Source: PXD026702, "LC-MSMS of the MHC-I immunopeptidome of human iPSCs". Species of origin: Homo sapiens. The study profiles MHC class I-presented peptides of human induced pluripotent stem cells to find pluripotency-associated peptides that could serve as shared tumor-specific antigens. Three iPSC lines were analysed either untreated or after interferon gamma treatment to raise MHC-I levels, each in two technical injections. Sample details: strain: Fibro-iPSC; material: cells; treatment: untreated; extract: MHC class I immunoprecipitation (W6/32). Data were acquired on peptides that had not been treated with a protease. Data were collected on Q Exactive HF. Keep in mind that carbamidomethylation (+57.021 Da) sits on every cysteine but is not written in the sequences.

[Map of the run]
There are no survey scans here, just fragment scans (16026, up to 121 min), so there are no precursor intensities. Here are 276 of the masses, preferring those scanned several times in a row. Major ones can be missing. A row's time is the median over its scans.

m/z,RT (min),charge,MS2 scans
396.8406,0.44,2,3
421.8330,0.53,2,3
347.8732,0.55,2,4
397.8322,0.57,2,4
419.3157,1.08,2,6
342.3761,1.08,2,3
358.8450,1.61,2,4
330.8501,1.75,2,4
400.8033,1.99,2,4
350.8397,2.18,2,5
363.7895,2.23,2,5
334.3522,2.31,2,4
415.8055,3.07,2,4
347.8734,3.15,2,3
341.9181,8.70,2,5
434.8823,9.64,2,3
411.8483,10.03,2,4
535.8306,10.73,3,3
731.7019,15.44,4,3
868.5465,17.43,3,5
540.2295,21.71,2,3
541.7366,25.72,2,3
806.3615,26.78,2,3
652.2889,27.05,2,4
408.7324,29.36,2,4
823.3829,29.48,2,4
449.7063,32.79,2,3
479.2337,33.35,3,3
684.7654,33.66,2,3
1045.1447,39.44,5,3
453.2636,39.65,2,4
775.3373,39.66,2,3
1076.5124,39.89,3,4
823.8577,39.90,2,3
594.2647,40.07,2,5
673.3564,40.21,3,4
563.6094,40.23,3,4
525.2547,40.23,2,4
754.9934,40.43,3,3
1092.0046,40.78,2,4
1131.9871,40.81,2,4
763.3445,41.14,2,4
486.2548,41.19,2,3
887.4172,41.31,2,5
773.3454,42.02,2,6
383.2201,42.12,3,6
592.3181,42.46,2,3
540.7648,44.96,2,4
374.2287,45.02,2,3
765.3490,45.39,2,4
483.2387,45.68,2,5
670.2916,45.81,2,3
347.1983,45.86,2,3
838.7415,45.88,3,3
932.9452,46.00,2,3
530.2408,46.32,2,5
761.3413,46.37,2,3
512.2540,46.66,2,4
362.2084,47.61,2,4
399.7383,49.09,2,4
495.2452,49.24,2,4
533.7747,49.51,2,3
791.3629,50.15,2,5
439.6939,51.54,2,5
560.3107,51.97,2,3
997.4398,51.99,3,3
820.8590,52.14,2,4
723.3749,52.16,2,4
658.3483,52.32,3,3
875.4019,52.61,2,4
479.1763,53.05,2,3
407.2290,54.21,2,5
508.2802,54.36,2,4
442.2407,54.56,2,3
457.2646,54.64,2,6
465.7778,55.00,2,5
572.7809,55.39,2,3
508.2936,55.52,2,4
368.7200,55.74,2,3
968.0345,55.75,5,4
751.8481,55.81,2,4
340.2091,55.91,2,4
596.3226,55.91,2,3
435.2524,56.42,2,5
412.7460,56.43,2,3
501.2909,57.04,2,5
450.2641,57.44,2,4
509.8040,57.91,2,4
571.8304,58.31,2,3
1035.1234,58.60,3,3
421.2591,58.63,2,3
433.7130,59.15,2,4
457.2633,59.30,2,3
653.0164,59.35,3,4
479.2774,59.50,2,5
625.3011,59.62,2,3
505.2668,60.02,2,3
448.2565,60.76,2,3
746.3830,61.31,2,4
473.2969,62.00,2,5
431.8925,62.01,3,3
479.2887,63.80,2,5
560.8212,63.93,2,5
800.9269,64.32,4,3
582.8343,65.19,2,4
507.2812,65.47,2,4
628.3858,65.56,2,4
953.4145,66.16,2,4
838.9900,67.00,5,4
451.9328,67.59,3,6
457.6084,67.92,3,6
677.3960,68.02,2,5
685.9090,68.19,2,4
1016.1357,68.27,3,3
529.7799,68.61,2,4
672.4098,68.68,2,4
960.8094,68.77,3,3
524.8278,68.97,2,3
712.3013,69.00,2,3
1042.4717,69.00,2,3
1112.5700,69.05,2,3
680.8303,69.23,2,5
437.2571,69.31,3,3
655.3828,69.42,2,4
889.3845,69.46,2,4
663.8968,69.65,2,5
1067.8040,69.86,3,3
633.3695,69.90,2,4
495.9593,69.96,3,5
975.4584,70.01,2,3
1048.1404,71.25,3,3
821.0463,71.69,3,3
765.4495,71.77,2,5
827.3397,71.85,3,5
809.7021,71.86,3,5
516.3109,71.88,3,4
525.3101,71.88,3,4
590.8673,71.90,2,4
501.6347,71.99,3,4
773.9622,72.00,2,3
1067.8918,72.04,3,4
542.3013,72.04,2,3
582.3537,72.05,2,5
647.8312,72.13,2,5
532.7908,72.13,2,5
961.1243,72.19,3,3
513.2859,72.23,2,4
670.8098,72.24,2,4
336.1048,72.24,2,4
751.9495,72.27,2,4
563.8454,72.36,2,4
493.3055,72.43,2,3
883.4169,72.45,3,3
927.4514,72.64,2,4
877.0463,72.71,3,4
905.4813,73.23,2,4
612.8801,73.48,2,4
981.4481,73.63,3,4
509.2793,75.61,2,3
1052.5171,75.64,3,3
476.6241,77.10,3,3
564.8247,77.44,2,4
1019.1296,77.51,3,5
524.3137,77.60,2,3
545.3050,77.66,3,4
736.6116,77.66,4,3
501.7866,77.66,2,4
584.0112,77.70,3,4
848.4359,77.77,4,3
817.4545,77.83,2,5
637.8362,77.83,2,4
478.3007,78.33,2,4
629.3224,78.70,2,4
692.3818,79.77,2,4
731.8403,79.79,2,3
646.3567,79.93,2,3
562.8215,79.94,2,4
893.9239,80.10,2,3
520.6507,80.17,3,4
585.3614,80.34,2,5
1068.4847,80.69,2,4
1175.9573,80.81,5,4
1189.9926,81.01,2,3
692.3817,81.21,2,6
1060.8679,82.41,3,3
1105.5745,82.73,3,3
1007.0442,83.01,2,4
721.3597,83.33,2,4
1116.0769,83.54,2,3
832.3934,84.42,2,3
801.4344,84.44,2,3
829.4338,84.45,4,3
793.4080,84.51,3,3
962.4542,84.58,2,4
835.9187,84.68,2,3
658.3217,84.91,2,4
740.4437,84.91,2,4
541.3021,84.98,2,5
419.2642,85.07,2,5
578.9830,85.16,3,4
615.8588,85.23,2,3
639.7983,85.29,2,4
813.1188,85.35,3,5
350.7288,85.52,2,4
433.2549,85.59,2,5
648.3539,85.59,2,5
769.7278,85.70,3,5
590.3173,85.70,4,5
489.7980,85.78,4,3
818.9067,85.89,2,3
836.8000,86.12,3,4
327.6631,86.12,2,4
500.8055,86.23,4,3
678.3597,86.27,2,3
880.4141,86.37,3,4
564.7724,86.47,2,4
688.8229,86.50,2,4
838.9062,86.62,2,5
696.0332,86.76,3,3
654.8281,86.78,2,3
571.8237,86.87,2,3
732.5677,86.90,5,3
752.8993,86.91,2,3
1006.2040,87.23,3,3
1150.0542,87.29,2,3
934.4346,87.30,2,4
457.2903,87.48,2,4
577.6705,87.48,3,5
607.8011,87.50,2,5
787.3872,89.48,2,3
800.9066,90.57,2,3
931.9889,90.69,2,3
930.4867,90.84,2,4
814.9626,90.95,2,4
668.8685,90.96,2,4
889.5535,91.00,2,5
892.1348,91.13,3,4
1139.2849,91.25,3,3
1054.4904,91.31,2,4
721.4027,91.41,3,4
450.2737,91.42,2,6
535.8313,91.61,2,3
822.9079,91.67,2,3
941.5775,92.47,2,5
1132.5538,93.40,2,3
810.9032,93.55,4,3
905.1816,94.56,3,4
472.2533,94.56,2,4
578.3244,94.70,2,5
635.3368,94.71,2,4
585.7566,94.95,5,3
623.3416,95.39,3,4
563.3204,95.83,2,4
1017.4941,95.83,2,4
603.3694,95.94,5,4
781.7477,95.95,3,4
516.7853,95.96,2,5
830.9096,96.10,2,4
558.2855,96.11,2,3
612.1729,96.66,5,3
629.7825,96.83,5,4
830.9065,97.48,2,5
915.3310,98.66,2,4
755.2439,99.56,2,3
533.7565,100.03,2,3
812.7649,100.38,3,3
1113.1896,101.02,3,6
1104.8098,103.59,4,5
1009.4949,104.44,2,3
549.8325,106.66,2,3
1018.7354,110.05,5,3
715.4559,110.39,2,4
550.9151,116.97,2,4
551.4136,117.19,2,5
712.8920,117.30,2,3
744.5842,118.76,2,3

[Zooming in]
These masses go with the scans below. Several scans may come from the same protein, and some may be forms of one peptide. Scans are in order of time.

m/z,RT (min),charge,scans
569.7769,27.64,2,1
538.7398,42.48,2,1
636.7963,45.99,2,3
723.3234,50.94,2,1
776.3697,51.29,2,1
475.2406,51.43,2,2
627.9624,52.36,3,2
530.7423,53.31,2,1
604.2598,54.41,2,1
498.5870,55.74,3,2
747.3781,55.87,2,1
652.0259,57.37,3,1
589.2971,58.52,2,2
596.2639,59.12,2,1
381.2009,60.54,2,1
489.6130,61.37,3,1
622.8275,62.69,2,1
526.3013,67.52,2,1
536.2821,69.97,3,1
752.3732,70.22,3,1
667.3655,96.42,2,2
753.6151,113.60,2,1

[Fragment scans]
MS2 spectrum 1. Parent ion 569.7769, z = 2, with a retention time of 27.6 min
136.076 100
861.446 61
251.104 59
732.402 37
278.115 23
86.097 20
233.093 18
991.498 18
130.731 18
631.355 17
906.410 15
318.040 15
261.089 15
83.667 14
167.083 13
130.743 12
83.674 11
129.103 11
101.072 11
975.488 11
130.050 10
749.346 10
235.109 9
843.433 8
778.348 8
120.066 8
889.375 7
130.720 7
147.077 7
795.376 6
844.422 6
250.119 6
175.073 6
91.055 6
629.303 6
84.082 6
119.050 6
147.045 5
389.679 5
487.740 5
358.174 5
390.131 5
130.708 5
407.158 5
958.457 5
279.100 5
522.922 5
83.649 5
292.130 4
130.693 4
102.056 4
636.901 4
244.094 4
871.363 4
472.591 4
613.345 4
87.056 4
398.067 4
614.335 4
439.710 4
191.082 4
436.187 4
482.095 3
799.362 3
Sequences that fit:
  YNETNRQLT, 99%
Source protein: Protein prune homolog 2 (PRUNE2, Q8WUY3)
Peak assignments: 86.097 (immonium L/I), 87.056 (immonium N), 101.072 (immonium Q), 102.056 (y1-H2O+), 120.066 (y1+), 136.076 (immonium Y), 244.094 (int(NE)), 250.119 (a2+), 261.089 (b2-NH3+), 278.115 (b2+), 389.679 (b6++), 390.131 (b3-NH3+), 407.158 (b3+), 613.345 (y5-H2O+), 631.355 (y5+), 732.402 (y6+), 778.348 (b6+), 843.433 (y7-H2O+), 844.422 (y7-NH3+), 861.446 (y7+), 889.375 (b7-NH3+), 906.410 (b7+), 958.457 (y8-NH3+), 975.488 (y8+)

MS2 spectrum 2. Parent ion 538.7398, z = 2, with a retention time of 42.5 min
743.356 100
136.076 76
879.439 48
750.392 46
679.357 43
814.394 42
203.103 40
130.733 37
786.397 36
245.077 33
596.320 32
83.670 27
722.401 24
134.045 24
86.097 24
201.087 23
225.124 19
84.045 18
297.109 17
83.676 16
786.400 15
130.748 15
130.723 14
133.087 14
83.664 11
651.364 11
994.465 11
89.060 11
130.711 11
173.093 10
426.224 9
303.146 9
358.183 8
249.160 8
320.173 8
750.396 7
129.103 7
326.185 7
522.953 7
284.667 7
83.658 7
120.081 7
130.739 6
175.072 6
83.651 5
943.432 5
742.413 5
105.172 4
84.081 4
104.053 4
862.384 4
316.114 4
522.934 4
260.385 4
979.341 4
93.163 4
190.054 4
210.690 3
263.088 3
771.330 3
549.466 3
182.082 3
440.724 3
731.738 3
Sequences that fit:
  YRLYM(ox)AED, 99%
Source protein: Cytochrome b5 (CYB5A, P00167)
Peak assignments: 84.045 (immonium E-H2O), 86.097 (immonium L/I), 104.053 (immonium M), 134.045 (y1+), 136.076 (immonium Y), 245.077 (y2-H2O+), 263.088 (y2+), 303.146 (b2-NH3+), 316.114 (y3-H2O+), 320.173 (b2+), 596.320 (b4+), 679.357 (b5-CH4SO+), 743.356 (b5+), 750.396 (b6-CH4SO+), 786.400 (a6+), 814.394 (b6+), 879.439 (b7-CH4SO+), 943.432 (b7+)

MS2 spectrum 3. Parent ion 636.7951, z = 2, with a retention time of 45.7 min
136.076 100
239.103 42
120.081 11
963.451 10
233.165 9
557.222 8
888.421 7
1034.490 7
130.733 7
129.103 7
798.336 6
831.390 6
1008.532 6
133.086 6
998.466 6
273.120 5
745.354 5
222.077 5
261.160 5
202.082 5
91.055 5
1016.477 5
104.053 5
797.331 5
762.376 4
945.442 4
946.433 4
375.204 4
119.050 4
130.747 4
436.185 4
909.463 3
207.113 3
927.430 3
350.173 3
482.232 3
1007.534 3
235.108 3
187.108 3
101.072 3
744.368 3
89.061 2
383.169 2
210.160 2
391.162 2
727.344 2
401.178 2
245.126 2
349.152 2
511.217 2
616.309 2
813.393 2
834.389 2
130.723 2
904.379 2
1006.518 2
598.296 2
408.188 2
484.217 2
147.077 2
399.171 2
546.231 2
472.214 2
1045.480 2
Sequences that fit:
  FLNSTAGASGGAYG, 90%
Source protein: Heterogeneous nuclear ribonucleoprotein H (HNRNPH1, P31943) (or a close relative)
Peak assignments: 120.081 (immonium F), 136.076 (immonium Y), 202.082 (int(NS)), 207.113 (int(AY-CO)), 233.165 (a2+), 235.108 (int(AY)), 239.103 (y2+), 261.160 (b2+), 273.120 (int(GASG)), 349.152 (y4-H2O+), 375.204 (b3+), 511.217 (y6+), 616.309 (b6-H2O+), 744.368 (b8-H2O+), 745.354 (b8-NH3+), 762.376 (b8+), 831.390 (b9-H2O+), 888.421 (b10-H2O+), 945.442 (b11-H2O+), 946.433 (b11-NH3+), 963.451 (b11+), 1016.477 (b12-H2O+), 1034.490 (b12+)

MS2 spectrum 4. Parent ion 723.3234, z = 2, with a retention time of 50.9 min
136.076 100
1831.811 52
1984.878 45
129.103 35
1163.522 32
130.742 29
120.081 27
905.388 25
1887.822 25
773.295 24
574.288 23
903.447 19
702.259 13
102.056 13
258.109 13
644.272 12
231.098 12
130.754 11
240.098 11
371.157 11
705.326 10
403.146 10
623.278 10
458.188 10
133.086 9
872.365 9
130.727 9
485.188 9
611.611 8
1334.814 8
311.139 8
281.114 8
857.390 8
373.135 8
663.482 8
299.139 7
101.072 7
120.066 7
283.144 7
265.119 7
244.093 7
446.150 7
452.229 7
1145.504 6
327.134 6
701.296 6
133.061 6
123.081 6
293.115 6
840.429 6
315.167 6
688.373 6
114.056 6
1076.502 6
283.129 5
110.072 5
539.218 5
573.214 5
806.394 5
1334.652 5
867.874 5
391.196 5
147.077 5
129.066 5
Sequences that fit:
  (ac)-AEQSDEAVKYYT, 99%
Source protein: Cytochrome b5 (CYB5A, P00167)
Peak assignments: 101.072 (immonium Q), 102.056 (y1-H2O+), 114.056 (b1+), 120.066 (y1+), 136.076 (immonium Y), 265.119 (y2-H2O+), 283.129 (y2+), 371.157 (b3+), 403.146 (int(SDEA)), 458.188 (b4+), 573.214 (b5+), 574.288 (y4+), 702.259 (b6+), 773.295 (b7+), 872.365 (b8+), 1145.504 (b10-H2O+), 1163.522 (b10+)

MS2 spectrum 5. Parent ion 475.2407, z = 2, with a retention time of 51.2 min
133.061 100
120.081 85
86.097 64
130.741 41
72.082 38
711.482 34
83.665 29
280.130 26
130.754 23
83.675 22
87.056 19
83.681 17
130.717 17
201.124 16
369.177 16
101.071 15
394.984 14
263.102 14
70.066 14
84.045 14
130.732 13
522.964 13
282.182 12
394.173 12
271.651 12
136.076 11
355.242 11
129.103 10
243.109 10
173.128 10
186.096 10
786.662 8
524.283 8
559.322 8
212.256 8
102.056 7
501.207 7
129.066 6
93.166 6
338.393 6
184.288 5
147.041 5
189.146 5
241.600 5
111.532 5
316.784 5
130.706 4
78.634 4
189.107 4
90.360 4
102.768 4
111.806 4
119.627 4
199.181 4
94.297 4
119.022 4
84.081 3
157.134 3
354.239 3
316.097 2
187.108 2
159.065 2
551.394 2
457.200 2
Sequences that fit:
  LSVGGQQFN, 90%
Source protein: Double-stranded RNA-binding protein Staufen homolog 1 (STAU1, O95793)
Peak assignments: 72.082 (immonium V), 84.045 (immonium Q-NH3), 86.097 (immonium L/I), 87.056 (immonium N), 101.071 (immonium Q), 120.081 (immonium F), 133.061 (y1+), 173.128 (a2+), 187.108 (int(SV)), 201.124 (b2+), 243.109 (int(GGQ)), 263.102 (y2-NH3+), 280.130 (y2+), 282.182 (b3-H2O+), 524.283 (b6-H2O+)

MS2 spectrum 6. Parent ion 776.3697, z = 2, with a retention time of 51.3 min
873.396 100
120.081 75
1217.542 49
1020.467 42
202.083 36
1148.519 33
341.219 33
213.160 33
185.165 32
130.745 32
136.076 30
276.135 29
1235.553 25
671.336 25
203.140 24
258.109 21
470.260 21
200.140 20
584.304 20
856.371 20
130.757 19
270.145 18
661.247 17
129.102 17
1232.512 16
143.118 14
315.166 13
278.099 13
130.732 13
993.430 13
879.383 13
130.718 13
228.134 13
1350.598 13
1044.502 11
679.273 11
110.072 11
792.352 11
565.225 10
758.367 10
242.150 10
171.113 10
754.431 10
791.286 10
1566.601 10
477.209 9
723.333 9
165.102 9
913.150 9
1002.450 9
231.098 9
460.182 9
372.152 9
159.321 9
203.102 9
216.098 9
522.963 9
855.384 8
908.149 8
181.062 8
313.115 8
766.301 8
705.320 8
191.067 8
Sequences that fit:
  VLQENSSDFQSNIA, 99%
Source protein: Heterogeneous nuclear ribonucleoprotein H (HNRNPH1, P31943)
Peak assignments: 120.081 (immonium F), 185.165 (a2+), 200.140 (int(NI-CO)), 202.083 (int(NS)), 203.140 (y2+), 213.160 (b2+), 216.098 (int(QS)), 228.134 (int(NI)), 242.150 (int(LQ)), 258.109 (int(QE)), 276.135 (int(FQ)), 315.166 (int(SNI)), 341.219 (b3+), 372.152 (int(QEN)), 470.260 (b4+), 477.209 (int(FQSN)), 584.304 (b5+), 671.336 (b6+), 758.367 (b7+), 855.384 (b8-H2O+), 856.371 (b8-NH3+), 873.396 (b8+), 1002.450 (b9-H2O+), 1020.467 (b9+), 1148.519 (b10+), 1217.542 (b11-H2O+), 1235.553 (b11+)

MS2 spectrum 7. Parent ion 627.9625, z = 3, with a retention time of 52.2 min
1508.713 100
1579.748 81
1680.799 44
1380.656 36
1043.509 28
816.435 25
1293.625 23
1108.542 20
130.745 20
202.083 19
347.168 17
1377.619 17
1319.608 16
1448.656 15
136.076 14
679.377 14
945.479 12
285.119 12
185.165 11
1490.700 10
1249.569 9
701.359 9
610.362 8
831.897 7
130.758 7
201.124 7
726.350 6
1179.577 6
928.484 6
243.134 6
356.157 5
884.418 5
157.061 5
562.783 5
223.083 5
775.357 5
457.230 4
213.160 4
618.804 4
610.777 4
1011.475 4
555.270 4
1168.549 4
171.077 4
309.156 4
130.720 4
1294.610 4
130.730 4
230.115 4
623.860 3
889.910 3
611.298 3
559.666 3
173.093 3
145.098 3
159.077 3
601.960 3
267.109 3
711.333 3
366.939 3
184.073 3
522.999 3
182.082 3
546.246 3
Sequences that fit:
  NSTAGASGGAYEHRYVEL, 99%
Source protein: Heterogeneous nuclear ribonucleoprotein H (HNRNPH1, P31943)
Peak assignments: 136.076 (immonium Y), 145.098 (int(TA-CO)), 159.077 (int(AS)), 173.093 (int(TA)), 184.073 (b2-H2O+), 202.083 (b2+), 230.115 (int(TAG)), 243.134 (y2-H2O+), 267.109 (int(EH)), 285.119 (b3-H2O+), 356.157 (b4-H2O+), 457.230 (int(HRY)), 618.804 (y10++), 679.377 (y5+), 726.350 (y13++), 816.435 (y6+), 831.897 (y16-H2O++), 884.418 (y17++), 945.479 (y7+), 1108.542 (y8+), 1179.577 (y9+), 1293.625 (y11+), 1380.656 (y12+), 1490.700 (y14-H2O+), 1508.713 (y14+), 1579.748 (y15+), 1680.799 (y16+)

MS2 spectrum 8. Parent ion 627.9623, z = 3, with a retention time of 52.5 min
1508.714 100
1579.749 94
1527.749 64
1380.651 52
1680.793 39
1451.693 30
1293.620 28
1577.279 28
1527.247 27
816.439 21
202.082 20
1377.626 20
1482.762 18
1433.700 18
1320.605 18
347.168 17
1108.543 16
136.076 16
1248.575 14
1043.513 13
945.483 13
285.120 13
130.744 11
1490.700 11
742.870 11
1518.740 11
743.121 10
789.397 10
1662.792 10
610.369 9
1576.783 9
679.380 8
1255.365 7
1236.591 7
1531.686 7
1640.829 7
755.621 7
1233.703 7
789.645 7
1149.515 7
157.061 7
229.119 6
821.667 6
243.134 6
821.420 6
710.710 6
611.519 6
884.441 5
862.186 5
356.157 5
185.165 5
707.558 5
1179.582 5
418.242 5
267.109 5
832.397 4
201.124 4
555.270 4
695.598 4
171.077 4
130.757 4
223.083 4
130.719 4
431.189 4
The same precursor as scan 7 and at about the same time. Recurring here: scan 7's y7+, y8+, y9+, y11+, y12+, y14+, y15+ and y16+.
Sequences that fit:
  NSTAGASGGAYEHRYVEL, 99%
Source protein: Heterogeneous nuclear ribonucleoprotein H (HNRNPH1, P31943)
Peak assignments: 136.076 (immonium Y), 201.124 (int(VE-CO)), 202.082 (b2+), 229.119 (int(VE)), 243.134 (y2-H2O+), 267.109 (int(EH)), 285.120 (b3-H2O+), 356.157 (b4-H2O+), 431.189 (b5+), 679.380 (y5+), 816.439 (y6+), 832.397 (y16-NH3++), 945.483 (y7+), 1108.543 (y8+), 1179.582 (y9+), 1236.591 (y10+), 1293.620 (y11+), 1380.651 (y12+), 1433.700 (y13-H2O+), 1451.693 (y13+), 1490.700 (y14-H2O+), 1508.714 (y14+), 1579.749 (y15+), 1662.792 (y16-H2O+), 1680.793 (y16+)

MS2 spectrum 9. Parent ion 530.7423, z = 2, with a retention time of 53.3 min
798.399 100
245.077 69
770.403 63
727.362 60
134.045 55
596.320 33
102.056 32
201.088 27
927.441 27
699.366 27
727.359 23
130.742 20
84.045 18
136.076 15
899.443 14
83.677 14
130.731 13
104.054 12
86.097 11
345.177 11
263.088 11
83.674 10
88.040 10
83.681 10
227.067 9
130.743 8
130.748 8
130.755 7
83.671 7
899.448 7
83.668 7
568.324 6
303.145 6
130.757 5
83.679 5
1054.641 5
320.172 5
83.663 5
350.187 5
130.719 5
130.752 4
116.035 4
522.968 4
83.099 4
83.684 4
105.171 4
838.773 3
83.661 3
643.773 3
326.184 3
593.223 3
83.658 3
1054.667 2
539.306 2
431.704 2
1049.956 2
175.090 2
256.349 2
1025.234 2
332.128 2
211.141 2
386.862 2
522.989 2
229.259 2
Against scan 2, this peptide measures about 15.99 Da lighter. Shared peaks include that scan's b2+, b4+, y1+ and y2+. Moved by the same mass: scan 2's b5+ to 727.359, b6+ to 798.399, b7+ to 927.441.
Sequences that fit:
  YRLYMAED, 99%
Source protein: Cytochrome b5 (CYB5A, P00167)
Peak assignments: 84.045 (immonium E-H2O), 86.097 (immonium L/I), 88.040 (immonium D), 102.056 (immonium E), 104.054 (immonium M), 116.035 (y1-H2O+), 134.045 (y1+), 136.076 (immonium Y), 201.088 (int(AE)), 245.077 (y2-H2O+), 263.088 (y2+), 303.145 (b2-NH3+), 320.172 (b2+), 332.128 (int(MAE)), 568.324 (a4+), 596.320 (b4+), 699.366 (a5+), 727.359 (b5+), 770.403 (a6+), 798.399 (b6+), 899.448 (a7+), 927.441 (b7+)

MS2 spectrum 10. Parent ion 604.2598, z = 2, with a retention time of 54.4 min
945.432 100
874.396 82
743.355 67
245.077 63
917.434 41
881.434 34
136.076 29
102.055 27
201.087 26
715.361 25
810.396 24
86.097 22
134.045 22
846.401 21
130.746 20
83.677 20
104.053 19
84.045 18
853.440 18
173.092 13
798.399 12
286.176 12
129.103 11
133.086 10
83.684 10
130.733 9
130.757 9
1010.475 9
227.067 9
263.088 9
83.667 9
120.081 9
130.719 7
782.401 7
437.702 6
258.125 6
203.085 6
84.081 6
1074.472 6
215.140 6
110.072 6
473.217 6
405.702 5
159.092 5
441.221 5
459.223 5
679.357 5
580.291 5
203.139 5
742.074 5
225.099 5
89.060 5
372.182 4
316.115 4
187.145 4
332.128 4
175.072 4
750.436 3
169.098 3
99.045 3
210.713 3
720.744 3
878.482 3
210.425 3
Against scan 2, this peptide measures about 131.04 Da heavier. Shared peaks include that scan's y1+ and y2+. Moved by the same mass: that scan's b5+ to 874.396 (b6+ here), b6+ to 945.432 (b7+ here), b7+ to 1074.472 (b8+ here).
Sequences that fit:
  M(ox)YRLYMAED, 99%
Source protein: Cytochrome b5 (CYB5A, P00167)
Peak assignments: 84.045 (immonium E-H2O), 86.097 (immonium L/I), 102.055 (immonium E), 104.053 (immonium M), 134.045 (y1+), 136.076 (immonium Y), 173.092 (int(AE-CO)), 201.087 (int(AE)), 203.085 (int(MA)), 245.077 (y2-H2O+), 263.088 (y2+), 316.115 (y3-H2O+), 332.128 (int(MAE)), 372.182 (b5++), 437.702 (b6++), 473.217 (b7++), 580.291 (b4+), 679.357 (b5-CH4SO+), 715.361 (a5+), 743.355 (b5+), 810.396 (b6-CH4SO+), 846.401 (a6+), 874.396 (b6+), 881.434 (b7-CH4SO+), 917.434 (a7+), 945.432 (b7+), 1010.475 (b8-CH4SO+), 1074.472 (b8+)

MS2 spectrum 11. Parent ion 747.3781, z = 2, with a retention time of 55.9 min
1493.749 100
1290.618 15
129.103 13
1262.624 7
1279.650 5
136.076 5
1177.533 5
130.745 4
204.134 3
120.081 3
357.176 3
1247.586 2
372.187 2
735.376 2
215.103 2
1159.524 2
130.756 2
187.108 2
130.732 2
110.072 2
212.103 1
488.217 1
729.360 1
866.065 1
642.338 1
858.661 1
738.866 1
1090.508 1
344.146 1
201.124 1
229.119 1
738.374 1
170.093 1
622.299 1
Sequences that fit:
  VDEIMRAGMSSLKG, 90%
Source protein: T-complex protein 1 subunit zeta (CCT6A, P40227)
Peak assignments: 187.108 (a2+), 204.134 (y2+), 215.103 (b2+), 344.146 (b3+), 738.374 (parent-H2O++), 738.866 (parent-NH3++), 1090.508 (b10+), 1159.524 (b11-H2O+), 1177.533 (b11+), 1262.624 (y12-NH3+), 1279.650 (y12+), 1290.618 (b12+), 1493.749 (parent+)

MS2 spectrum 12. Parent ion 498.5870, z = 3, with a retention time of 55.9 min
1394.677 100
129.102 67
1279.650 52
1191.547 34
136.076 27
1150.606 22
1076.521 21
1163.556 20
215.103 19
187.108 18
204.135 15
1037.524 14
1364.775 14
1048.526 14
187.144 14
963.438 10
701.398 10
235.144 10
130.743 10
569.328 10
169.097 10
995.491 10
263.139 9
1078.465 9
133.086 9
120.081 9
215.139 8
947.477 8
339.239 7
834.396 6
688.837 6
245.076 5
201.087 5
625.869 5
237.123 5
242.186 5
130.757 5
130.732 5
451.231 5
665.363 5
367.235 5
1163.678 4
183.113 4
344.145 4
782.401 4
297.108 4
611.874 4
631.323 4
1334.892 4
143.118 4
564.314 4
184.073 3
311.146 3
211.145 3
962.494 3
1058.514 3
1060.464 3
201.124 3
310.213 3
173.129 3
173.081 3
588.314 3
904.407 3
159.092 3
Same neutral mass as scan 11, at another charge and at about the same time. Recurring here: that scan's b2+, b3+, y2+ and y12+.
Sequences that fit:
  VDEIMRAGMSSLKG, 90%
Source protein: T-complex protein 1 subunit zeta (CCT6A, P40227)
Peak assignments: 187.108 (a2+), 204.135 (y2+), 215.103 (b2+), 344.145 (b3+), 631.323 (y12-H2O++), 688.837 (y13-H2O++), 1037.524 (y10+), 1150.606 (y11+), 1279.650 (y12+), 1394.677 (y13+)

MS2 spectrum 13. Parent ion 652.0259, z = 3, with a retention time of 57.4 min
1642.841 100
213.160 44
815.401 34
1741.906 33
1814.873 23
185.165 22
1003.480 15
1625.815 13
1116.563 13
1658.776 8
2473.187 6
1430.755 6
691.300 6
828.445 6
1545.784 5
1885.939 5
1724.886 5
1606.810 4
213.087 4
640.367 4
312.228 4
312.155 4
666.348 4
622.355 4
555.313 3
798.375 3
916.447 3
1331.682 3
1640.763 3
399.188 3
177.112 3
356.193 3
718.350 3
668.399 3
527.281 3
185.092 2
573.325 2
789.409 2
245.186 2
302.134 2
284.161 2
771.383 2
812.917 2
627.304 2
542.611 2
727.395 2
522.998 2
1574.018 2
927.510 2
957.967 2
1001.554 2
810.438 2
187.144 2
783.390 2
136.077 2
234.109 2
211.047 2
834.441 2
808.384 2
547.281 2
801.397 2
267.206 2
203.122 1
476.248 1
Sequences that fit:
  IVVPDVSKLSTPGARAETN, 99%
Source protein: DNA replication licensing factor MCM6 (MCM6, Q14566)
Peak assignments: 185.092 (int(PD-CO)), 185.165 (a2+), 213.087 (int(PD)), 213.160 (b2+), 234.109 (y2+), 302.134 (int(DVS)), 312.155 (int(VPD)), 312.228 (b3+), 399.188 (int(PDVS)), 527.281 (int(PDVSK)), 640.367 (int(PDVSKL)), 666.348 (y13++), 718.350 (y7+), 798.375 (y8-NH3+), 812.917 (y16-H2O++), 815.401 (y8+), 916.447 (y9+), 1003.480 (y10+), 1116.563 (y11+), 1331.682 (y13+), 1430.755 (y14+), 1545.784 (y15+), 1625.815 (y16-NH3+), 1642.841 (y16+), 1724.886 (y17-NH3+), 1741.906 (y17+)

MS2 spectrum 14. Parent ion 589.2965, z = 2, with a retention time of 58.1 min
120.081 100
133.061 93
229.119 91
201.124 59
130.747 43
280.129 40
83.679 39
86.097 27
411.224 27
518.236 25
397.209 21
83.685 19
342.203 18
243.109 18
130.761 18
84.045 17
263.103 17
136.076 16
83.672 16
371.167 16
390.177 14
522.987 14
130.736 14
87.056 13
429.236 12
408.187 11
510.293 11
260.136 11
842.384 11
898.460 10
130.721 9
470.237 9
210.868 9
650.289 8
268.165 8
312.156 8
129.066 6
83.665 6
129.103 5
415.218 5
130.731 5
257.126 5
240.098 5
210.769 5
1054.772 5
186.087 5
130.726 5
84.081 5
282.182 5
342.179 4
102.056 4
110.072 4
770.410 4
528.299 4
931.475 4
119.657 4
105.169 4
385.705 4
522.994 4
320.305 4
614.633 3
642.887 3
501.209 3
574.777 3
Against scan 5, this peptide measures about 228.11 Da heavier. The peaks in common include that scan's y1+ and y2+. Moved by the same mass: scan 5's b2+ to 429.236 (b4+ here).
Sequences that fit:
  VELSVGGQQFN, 99%
Source protein: Double-stranded RNA-binding protein Staufen homolog 1 (STAU1, O95793)
Peak assignments: 84.045 (immonium E-H2O), 86.097 (immonium L/I), 87.056 (immonium N), 102.056 (immonium E), 120.081 (immonium F), 133.061 (y1+), 186.087 (int(GQ)), 201.124 (a2+), 229.119 (b2+), 243.109 (int(GGQ)), 257.126 (int(QQ)), 263.103 (y2-NH3+), 280.129 (y2+), 342.179 (int(VGGQ)), 342.203 (b3+), 371.167 (int(GGQQ)), 390.177 (y3-H2O+), 408.187 (y3+), 411.224 (b4-H2O+), 429.236 (b4+), 510.293 (b5-H2O+), 518.236 (y4-H2O+), 528.299 (b5+), 650.289 (y6+), 770.410 (b8+), 898.460 (b9+), 931.475 (y9-H2O+)

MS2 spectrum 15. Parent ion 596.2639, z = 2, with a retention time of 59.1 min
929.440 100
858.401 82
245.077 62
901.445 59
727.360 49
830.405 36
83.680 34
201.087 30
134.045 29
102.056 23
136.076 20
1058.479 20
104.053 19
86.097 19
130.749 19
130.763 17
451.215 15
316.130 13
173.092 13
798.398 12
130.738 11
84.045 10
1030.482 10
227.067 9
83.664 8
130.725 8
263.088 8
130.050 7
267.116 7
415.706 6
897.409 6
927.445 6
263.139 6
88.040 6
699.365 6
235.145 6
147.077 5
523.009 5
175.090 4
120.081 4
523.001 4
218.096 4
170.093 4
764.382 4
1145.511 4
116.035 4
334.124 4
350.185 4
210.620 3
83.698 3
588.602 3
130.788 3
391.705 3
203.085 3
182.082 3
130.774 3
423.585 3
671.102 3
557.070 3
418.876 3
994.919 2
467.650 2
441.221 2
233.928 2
Against scan 10, the neutral mass is about 15.99 Da lighter. Shared peaks include that scan's y1+ and y2+. Shifted by that mass: scan 10's b5+ to 727.360, b6+ to 858.401, b7+ to 929.440, b8+ to 1058.479.
Sequences that fit:
  MYRLYMAED, 99%
Source protein: Cytochrome b5 (CYB5A, P00167)
Peak assignments: 84.045 (immonium E-H2O), 86.097 (immonium L/I), 88.040 (immonium D), 102.056 (immonium E), 104.053 (immonium M), 116.035 (y1-H2O+), 134.045 (y1+), 136.076 (immonium Y), 173.092 (int(AE-CO)), 175.090 (int(MA-CO)), 201.087 (int(AE)), 203.085 (int(MA)), 245.077 (y2-H2O+), 263.088 (y2+), 267.116 (a2+), 334.124 (y3+), 451.215 (b3+), 699.365 (a5+), 727.360 (b5+), 830.405 (a6+), 858.401 (b6+), 897.409 (y7+), 901.445 (a7+), 929.440 (b7+), 1030.482 (a8+), 1058.479 (b8+)

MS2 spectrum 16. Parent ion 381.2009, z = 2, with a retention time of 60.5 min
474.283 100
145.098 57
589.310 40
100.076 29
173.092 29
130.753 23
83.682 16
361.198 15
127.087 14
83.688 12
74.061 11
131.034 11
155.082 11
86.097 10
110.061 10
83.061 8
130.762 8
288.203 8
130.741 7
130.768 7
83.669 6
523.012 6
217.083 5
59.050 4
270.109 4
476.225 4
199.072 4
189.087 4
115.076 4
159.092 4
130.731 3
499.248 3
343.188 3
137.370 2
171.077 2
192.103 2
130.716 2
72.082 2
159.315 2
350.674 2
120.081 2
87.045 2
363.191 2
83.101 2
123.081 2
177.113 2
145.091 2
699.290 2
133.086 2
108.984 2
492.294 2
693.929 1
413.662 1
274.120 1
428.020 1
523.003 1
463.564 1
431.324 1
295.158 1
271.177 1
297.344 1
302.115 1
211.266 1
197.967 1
Sequences that fit: unknown

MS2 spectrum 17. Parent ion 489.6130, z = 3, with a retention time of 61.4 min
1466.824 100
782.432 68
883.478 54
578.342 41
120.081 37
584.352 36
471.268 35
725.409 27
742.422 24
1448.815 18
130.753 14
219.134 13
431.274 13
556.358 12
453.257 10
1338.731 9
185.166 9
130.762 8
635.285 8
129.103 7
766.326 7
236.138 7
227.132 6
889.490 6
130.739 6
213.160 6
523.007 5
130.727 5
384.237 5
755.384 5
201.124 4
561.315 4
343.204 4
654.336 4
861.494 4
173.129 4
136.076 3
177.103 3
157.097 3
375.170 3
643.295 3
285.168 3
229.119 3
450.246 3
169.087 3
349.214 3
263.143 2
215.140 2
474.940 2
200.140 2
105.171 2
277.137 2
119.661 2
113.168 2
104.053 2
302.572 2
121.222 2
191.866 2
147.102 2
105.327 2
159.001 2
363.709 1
Sequences that fit:
  RQVSITGFFQRK, 99%
Source protein: DNA polymerase delta subunit 3 (POLD3, Q15054)
Peak assignments: 120.081 (immonium F), 129.103 (y1-H2O+), 173.129 (int(SI-CO)), 201.124 (int(SI)), 215.140 (int(IT)), 227.132 (b4-H2O++), 236.138 (b4++), 285.168 (b2+), 343.204 (b6++), 384.237 (b3+), 431.274 (y3+), 453.257 (b4-H2O+), 471.268 (b4+), 556.358 (a5+), 561.315 (y4-NH3+), 578.342 (y4+), 584.352 (b5+), 725.409 (y5+), 742.422 (b7+), 782.432 (y6+), 861.494 (a8+), 883.478 (y7+), 889.490 (b8+), 1466.824 (parent+)

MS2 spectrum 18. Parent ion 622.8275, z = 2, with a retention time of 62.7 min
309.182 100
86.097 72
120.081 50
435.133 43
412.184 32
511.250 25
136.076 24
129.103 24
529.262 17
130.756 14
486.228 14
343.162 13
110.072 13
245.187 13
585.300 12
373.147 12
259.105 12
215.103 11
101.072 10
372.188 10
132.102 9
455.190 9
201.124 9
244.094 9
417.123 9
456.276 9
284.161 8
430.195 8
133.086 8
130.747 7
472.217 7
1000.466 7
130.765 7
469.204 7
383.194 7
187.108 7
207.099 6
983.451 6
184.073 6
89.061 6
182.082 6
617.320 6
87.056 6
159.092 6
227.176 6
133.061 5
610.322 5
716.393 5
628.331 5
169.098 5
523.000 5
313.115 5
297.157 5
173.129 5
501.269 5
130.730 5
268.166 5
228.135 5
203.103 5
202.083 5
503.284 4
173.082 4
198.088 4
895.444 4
Sequences that fit:
  VDQSVVNSGNLL, 99%
Source protein: Calnexin (CANX, P27824)
Peak assignments: 86.097 (immonium L/I), 87.056 (immonium N), 101.072 (immonium Q), 132.102 (y1+), 187.108 (a2+), 215.103 (b2+), 227.176 (y2-H2O+), 245.187 (y2+), 259.105 (int(NSG)), 343.162 (b3+), 372.188 (int(SGNL)), 373.147 (int(NSGN)), 412.184 (b4-H2O+), 430.195 (b4+), 501.269 (a5+), 503.284 (y5+), 511.250 (b5-H2O+), 529.262 (b5+), 610.322 (b6-H2O+), 617.320 (y6+), 628.331 (b6+), 716.393 (y7+), 983.451 (b10-NH3+), 1000.466 (b10+)

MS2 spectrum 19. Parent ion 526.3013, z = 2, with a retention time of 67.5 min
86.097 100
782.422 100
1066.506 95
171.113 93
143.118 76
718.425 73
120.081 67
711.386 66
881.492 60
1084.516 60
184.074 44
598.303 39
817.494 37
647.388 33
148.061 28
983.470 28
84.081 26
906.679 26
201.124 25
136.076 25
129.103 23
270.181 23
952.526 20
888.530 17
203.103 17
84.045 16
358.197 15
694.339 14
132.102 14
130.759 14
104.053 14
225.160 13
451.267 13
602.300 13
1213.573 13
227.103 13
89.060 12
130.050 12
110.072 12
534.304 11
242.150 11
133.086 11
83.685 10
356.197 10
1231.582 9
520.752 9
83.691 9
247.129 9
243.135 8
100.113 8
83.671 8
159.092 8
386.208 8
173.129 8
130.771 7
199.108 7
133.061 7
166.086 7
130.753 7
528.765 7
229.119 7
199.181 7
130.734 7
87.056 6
Sequences that fit:
  VAVALM(ox)YRL, 99%
Source protein: Cytochrome b5 (CYB5A, P00167)
Peak assignments: 86.097 (immonium L/I), 104.053 (immonium M), 132.102 (y1+), 136.076 (immonium Y), 143.118 (a2+), 171.113 (b2+), 242.150 (int(AVA)), 270.181 (b3+), 356.197 (y5++), 451.267 (y3+), 534.304 (y4-CH4SO+), 598.303 (y4+), 647.388 (y5-CH4SO+), 711.386 (y5+), 718.425 (y6-CH4SO+), 782.422 (y6+), 817.494 (y7-CH4SO+), 881.492 (y7+), 888.530 (y8-CH4SO+), 952.526 (y8+)

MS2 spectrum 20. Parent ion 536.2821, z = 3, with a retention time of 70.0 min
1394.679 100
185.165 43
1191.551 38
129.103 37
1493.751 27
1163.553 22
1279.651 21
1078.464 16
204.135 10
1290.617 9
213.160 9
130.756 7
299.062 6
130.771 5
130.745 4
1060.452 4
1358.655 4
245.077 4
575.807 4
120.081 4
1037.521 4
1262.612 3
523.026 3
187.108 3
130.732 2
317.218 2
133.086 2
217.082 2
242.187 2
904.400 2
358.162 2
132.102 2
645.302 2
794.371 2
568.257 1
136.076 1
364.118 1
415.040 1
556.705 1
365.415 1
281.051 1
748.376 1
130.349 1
Against scan 11, the neutral mass is about 113.08 Da heavier. The peaks in common include that scan's y2+ and y12+. Moved by the same mass: that scan's b11+ to 1290.617 (b12+ here).
Sequences that fit:
  LVDEIMRAGMSSLKG, 99%
Source protein: T-complex protein 1 subunit zeta (CCT6A, P40227)
Peak assignments: 185.165 (a2+), 187.108 (y2-NH3+), 204.135 (y2+), 213.160 (b2+), 217.082 (int(DE-CO)), 242.187 (int(LK)), 245.077 (int(DE)), 317.218 (y3+), 358.162 (int(DEI)), 575.807 (y11++), 1037.521 (y10+), 1279.651 (y12+), 1290.617 (b12+), 1394.679 (y13+), 1493.751 (y14+)

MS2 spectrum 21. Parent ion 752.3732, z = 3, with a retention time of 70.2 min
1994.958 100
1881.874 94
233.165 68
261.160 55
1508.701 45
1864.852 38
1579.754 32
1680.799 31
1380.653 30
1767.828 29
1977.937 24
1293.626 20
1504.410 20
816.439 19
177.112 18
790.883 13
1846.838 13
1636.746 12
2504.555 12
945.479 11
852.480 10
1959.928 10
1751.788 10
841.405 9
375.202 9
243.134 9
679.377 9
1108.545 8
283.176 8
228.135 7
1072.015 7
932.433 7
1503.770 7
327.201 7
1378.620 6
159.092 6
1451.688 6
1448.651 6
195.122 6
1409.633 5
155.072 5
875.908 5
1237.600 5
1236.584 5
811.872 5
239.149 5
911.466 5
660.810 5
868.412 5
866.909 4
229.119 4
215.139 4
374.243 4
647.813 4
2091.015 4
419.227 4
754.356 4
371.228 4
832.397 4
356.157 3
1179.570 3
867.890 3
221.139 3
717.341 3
Against scan 7, the neutral mass is about 373.23 Da heavier. The peaks in common include scan 7's y7+, y8+, y9+, y11+, y12+, y14+, y15+ and y16+.
Sequences that fit:
  LFLNSTAGASGGAYEHRYVEL, 99%
Source protein: Heterogeneous nuclear ribonucleoprotein H (HNRNPH1, P31943)
Peak assignments: 228.135 (int(LN)), 229.119 (int(VE)), 233.165 (a2+), 243.134 (y2-H2O+), 261.160 (b2+), 374.243 (b3+), 375.202 (int(FLN)), 679.377 (y5+), 717.341 (y13-H2O++), 816.439 (y6+), 832.397 (y16-NH3++), 866.909 (b17++), 875.908 (y17-NH3++), 932.433 (y18-H2O++), 945.479 (y7+), 1108.545 (y8+), 1179.570 (y9+), 1236.584 (y10+), 1293.626 (y11+), 1380.653 (y12+), 1451.688 (y13+), 1508.701 (y14+), 1579.754 (y15+), 1680.799 (y16+), 1767.828 (y17+), 1864.852 (y18-NH3+), 1881.874 (y18+), 1977.937 (b19-NH3+), 1994.958 (b19+)

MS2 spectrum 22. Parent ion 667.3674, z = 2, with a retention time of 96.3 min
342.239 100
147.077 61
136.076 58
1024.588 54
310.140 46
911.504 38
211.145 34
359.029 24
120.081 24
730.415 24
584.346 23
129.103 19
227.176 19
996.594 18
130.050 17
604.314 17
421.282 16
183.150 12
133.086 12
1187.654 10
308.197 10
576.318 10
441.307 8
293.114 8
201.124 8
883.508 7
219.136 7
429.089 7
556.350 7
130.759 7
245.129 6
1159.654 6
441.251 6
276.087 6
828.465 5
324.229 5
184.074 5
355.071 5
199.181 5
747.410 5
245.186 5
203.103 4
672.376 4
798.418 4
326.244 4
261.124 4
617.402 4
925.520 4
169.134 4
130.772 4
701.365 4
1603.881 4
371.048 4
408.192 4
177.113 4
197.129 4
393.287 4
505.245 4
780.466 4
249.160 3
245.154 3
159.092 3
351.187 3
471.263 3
Sequences that fit:
  YPFPVPPLLYQ, 90%
Source protein: Double-stranded RNA-binding protein Staufen homolog 1 (STAU1, O95793)
Peak assignments: 120.081 (immonium F), 130.050 (y1-NH3+), 136.076 (immonium Y), 147.077 (y1+), 169.134 (int(PV-CO)), 183.150 (int(PL-CO)), 197.129 (int(PV)), 199.181 (int(LL-CO)), 211.145 (int(PL)), 227.176 (int(LL)), 245.129 (int(PF)), 261.124 (b2+), 293.114 (y2-NH3+), 308.197 (int(PPL)), 310.140 (y2+), 324.229 (int(PLL)), 408.192 (b3+), 421.282 (int(PPLL)), 441.251 (int(PFPV)), 505.245 (b4+), 576.318 (a5+), 584.346 (int(PPLLY)), 604.314 (b5+), 617.402 (int(PVPPLL)), 701.365 (b6+), 730.415 (y6+), 798.418 (b7+), 883.508 (a8+), 911.504 (b8+), 996.594 (a9+), 1024.588 (b9+), 1159.654 (a10+), 1187.654 (b10+)

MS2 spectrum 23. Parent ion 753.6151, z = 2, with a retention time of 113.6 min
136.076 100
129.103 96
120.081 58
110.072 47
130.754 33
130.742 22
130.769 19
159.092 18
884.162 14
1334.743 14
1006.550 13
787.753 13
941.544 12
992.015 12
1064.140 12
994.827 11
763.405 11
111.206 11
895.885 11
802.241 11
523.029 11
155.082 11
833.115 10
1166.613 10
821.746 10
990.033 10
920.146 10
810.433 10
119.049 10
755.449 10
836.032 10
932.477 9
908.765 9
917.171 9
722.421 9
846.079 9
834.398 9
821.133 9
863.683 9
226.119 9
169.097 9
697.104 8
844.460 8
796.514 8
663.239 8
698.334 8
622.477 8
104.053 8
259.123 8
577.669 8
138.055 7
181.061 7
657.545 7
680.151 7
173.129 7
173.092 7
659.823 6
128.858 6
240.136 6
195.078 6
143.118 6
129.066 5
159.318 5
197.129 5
Sequences that fit: no reliable match

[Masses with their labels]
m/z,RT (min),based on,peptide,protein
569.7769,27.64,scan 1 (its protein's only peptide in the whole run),YNETNRQLT,PRUNE2 (rests on one peptide)
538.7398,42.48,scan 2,YRLYM(ox)AED,CYB5A
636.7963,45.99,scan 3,FLNSTAGASGGAYG,HNRNPH1 (or a close relative)
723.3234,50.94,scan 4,(ac)-AEQSDEAVKYYT,CYB5A
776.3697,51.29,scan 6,VLQENSSDFQSNIA,HNRNPH1
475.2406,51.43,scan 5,LSVGGQQFN,STAU1
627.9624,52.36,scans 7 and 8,NSTAGASGGAYEHRYVEL,HNRNPH1
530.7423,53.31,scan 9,YRLYMAED,CYB5A
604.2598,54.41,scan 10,M(ox)YRLYMAED,CYB5A
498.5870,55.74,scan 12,VDEIMRAGMSSLKG,CCT6A
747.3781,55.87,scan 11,VDEIMRAGMSSLKG,CCT6A
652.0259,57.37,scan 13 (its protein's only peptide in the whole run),IVVPDVSKLSTPGARAETN,MCM6 (rests on one peptide)
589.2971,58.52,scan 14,VELSVGGQQFN,STAU1
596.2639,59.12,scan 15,MYRLYMAED,CYB5A
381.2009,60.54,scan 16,unknown,-
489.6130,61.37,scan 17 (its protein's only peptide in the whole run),RQVSITGFFQRK,POLD3 (rests on one peptide)
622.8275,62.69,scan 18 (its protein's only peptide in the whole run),VDQSVVNSGNLL,CANX (rests on one peptide)
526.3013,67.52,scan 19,VAVALM(ox)YRL,CYB5A
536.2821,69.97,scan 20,LVDEIMRAGMSSLKG,CCT6A
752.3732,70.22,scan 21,LFLNSTAGASGGAYEHRYVEL,HNRNPH1
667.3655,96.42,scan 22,YPFPVPPLLYQ,STAU1
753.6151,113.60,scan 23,unknown,-

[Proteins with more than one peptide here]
- Scans 2, 4, 9, 10, 15 and 19: 4 peptides of Cytochrome b5 (CYB5A, P00167). These scans cover residues 2-13 and 121-134 of its 134 residues.
- Scans 3, 6, 7, 8 and 21: 4 peptides of Heterogeneous nuclear ribonucleoprotein H (HNRNPH1, P31943). These scans cover residues 359-393 and 436-449 of its 449 residues. 1 of the peptides could also come from a close relative.
- Scans 5, 14 and 22: 3 peptides of Double-stranded RNA-binding protein Staufen homolog 1 (STAU1, O95793). These scans cover residues 118-139 of its 577 residues.
- Scans 11, 12 and 20: 2 peptides of T-complex protein 1 subunit zeta (CCT6A, P40227). These scans cover residues 517-531 of its 531 residues.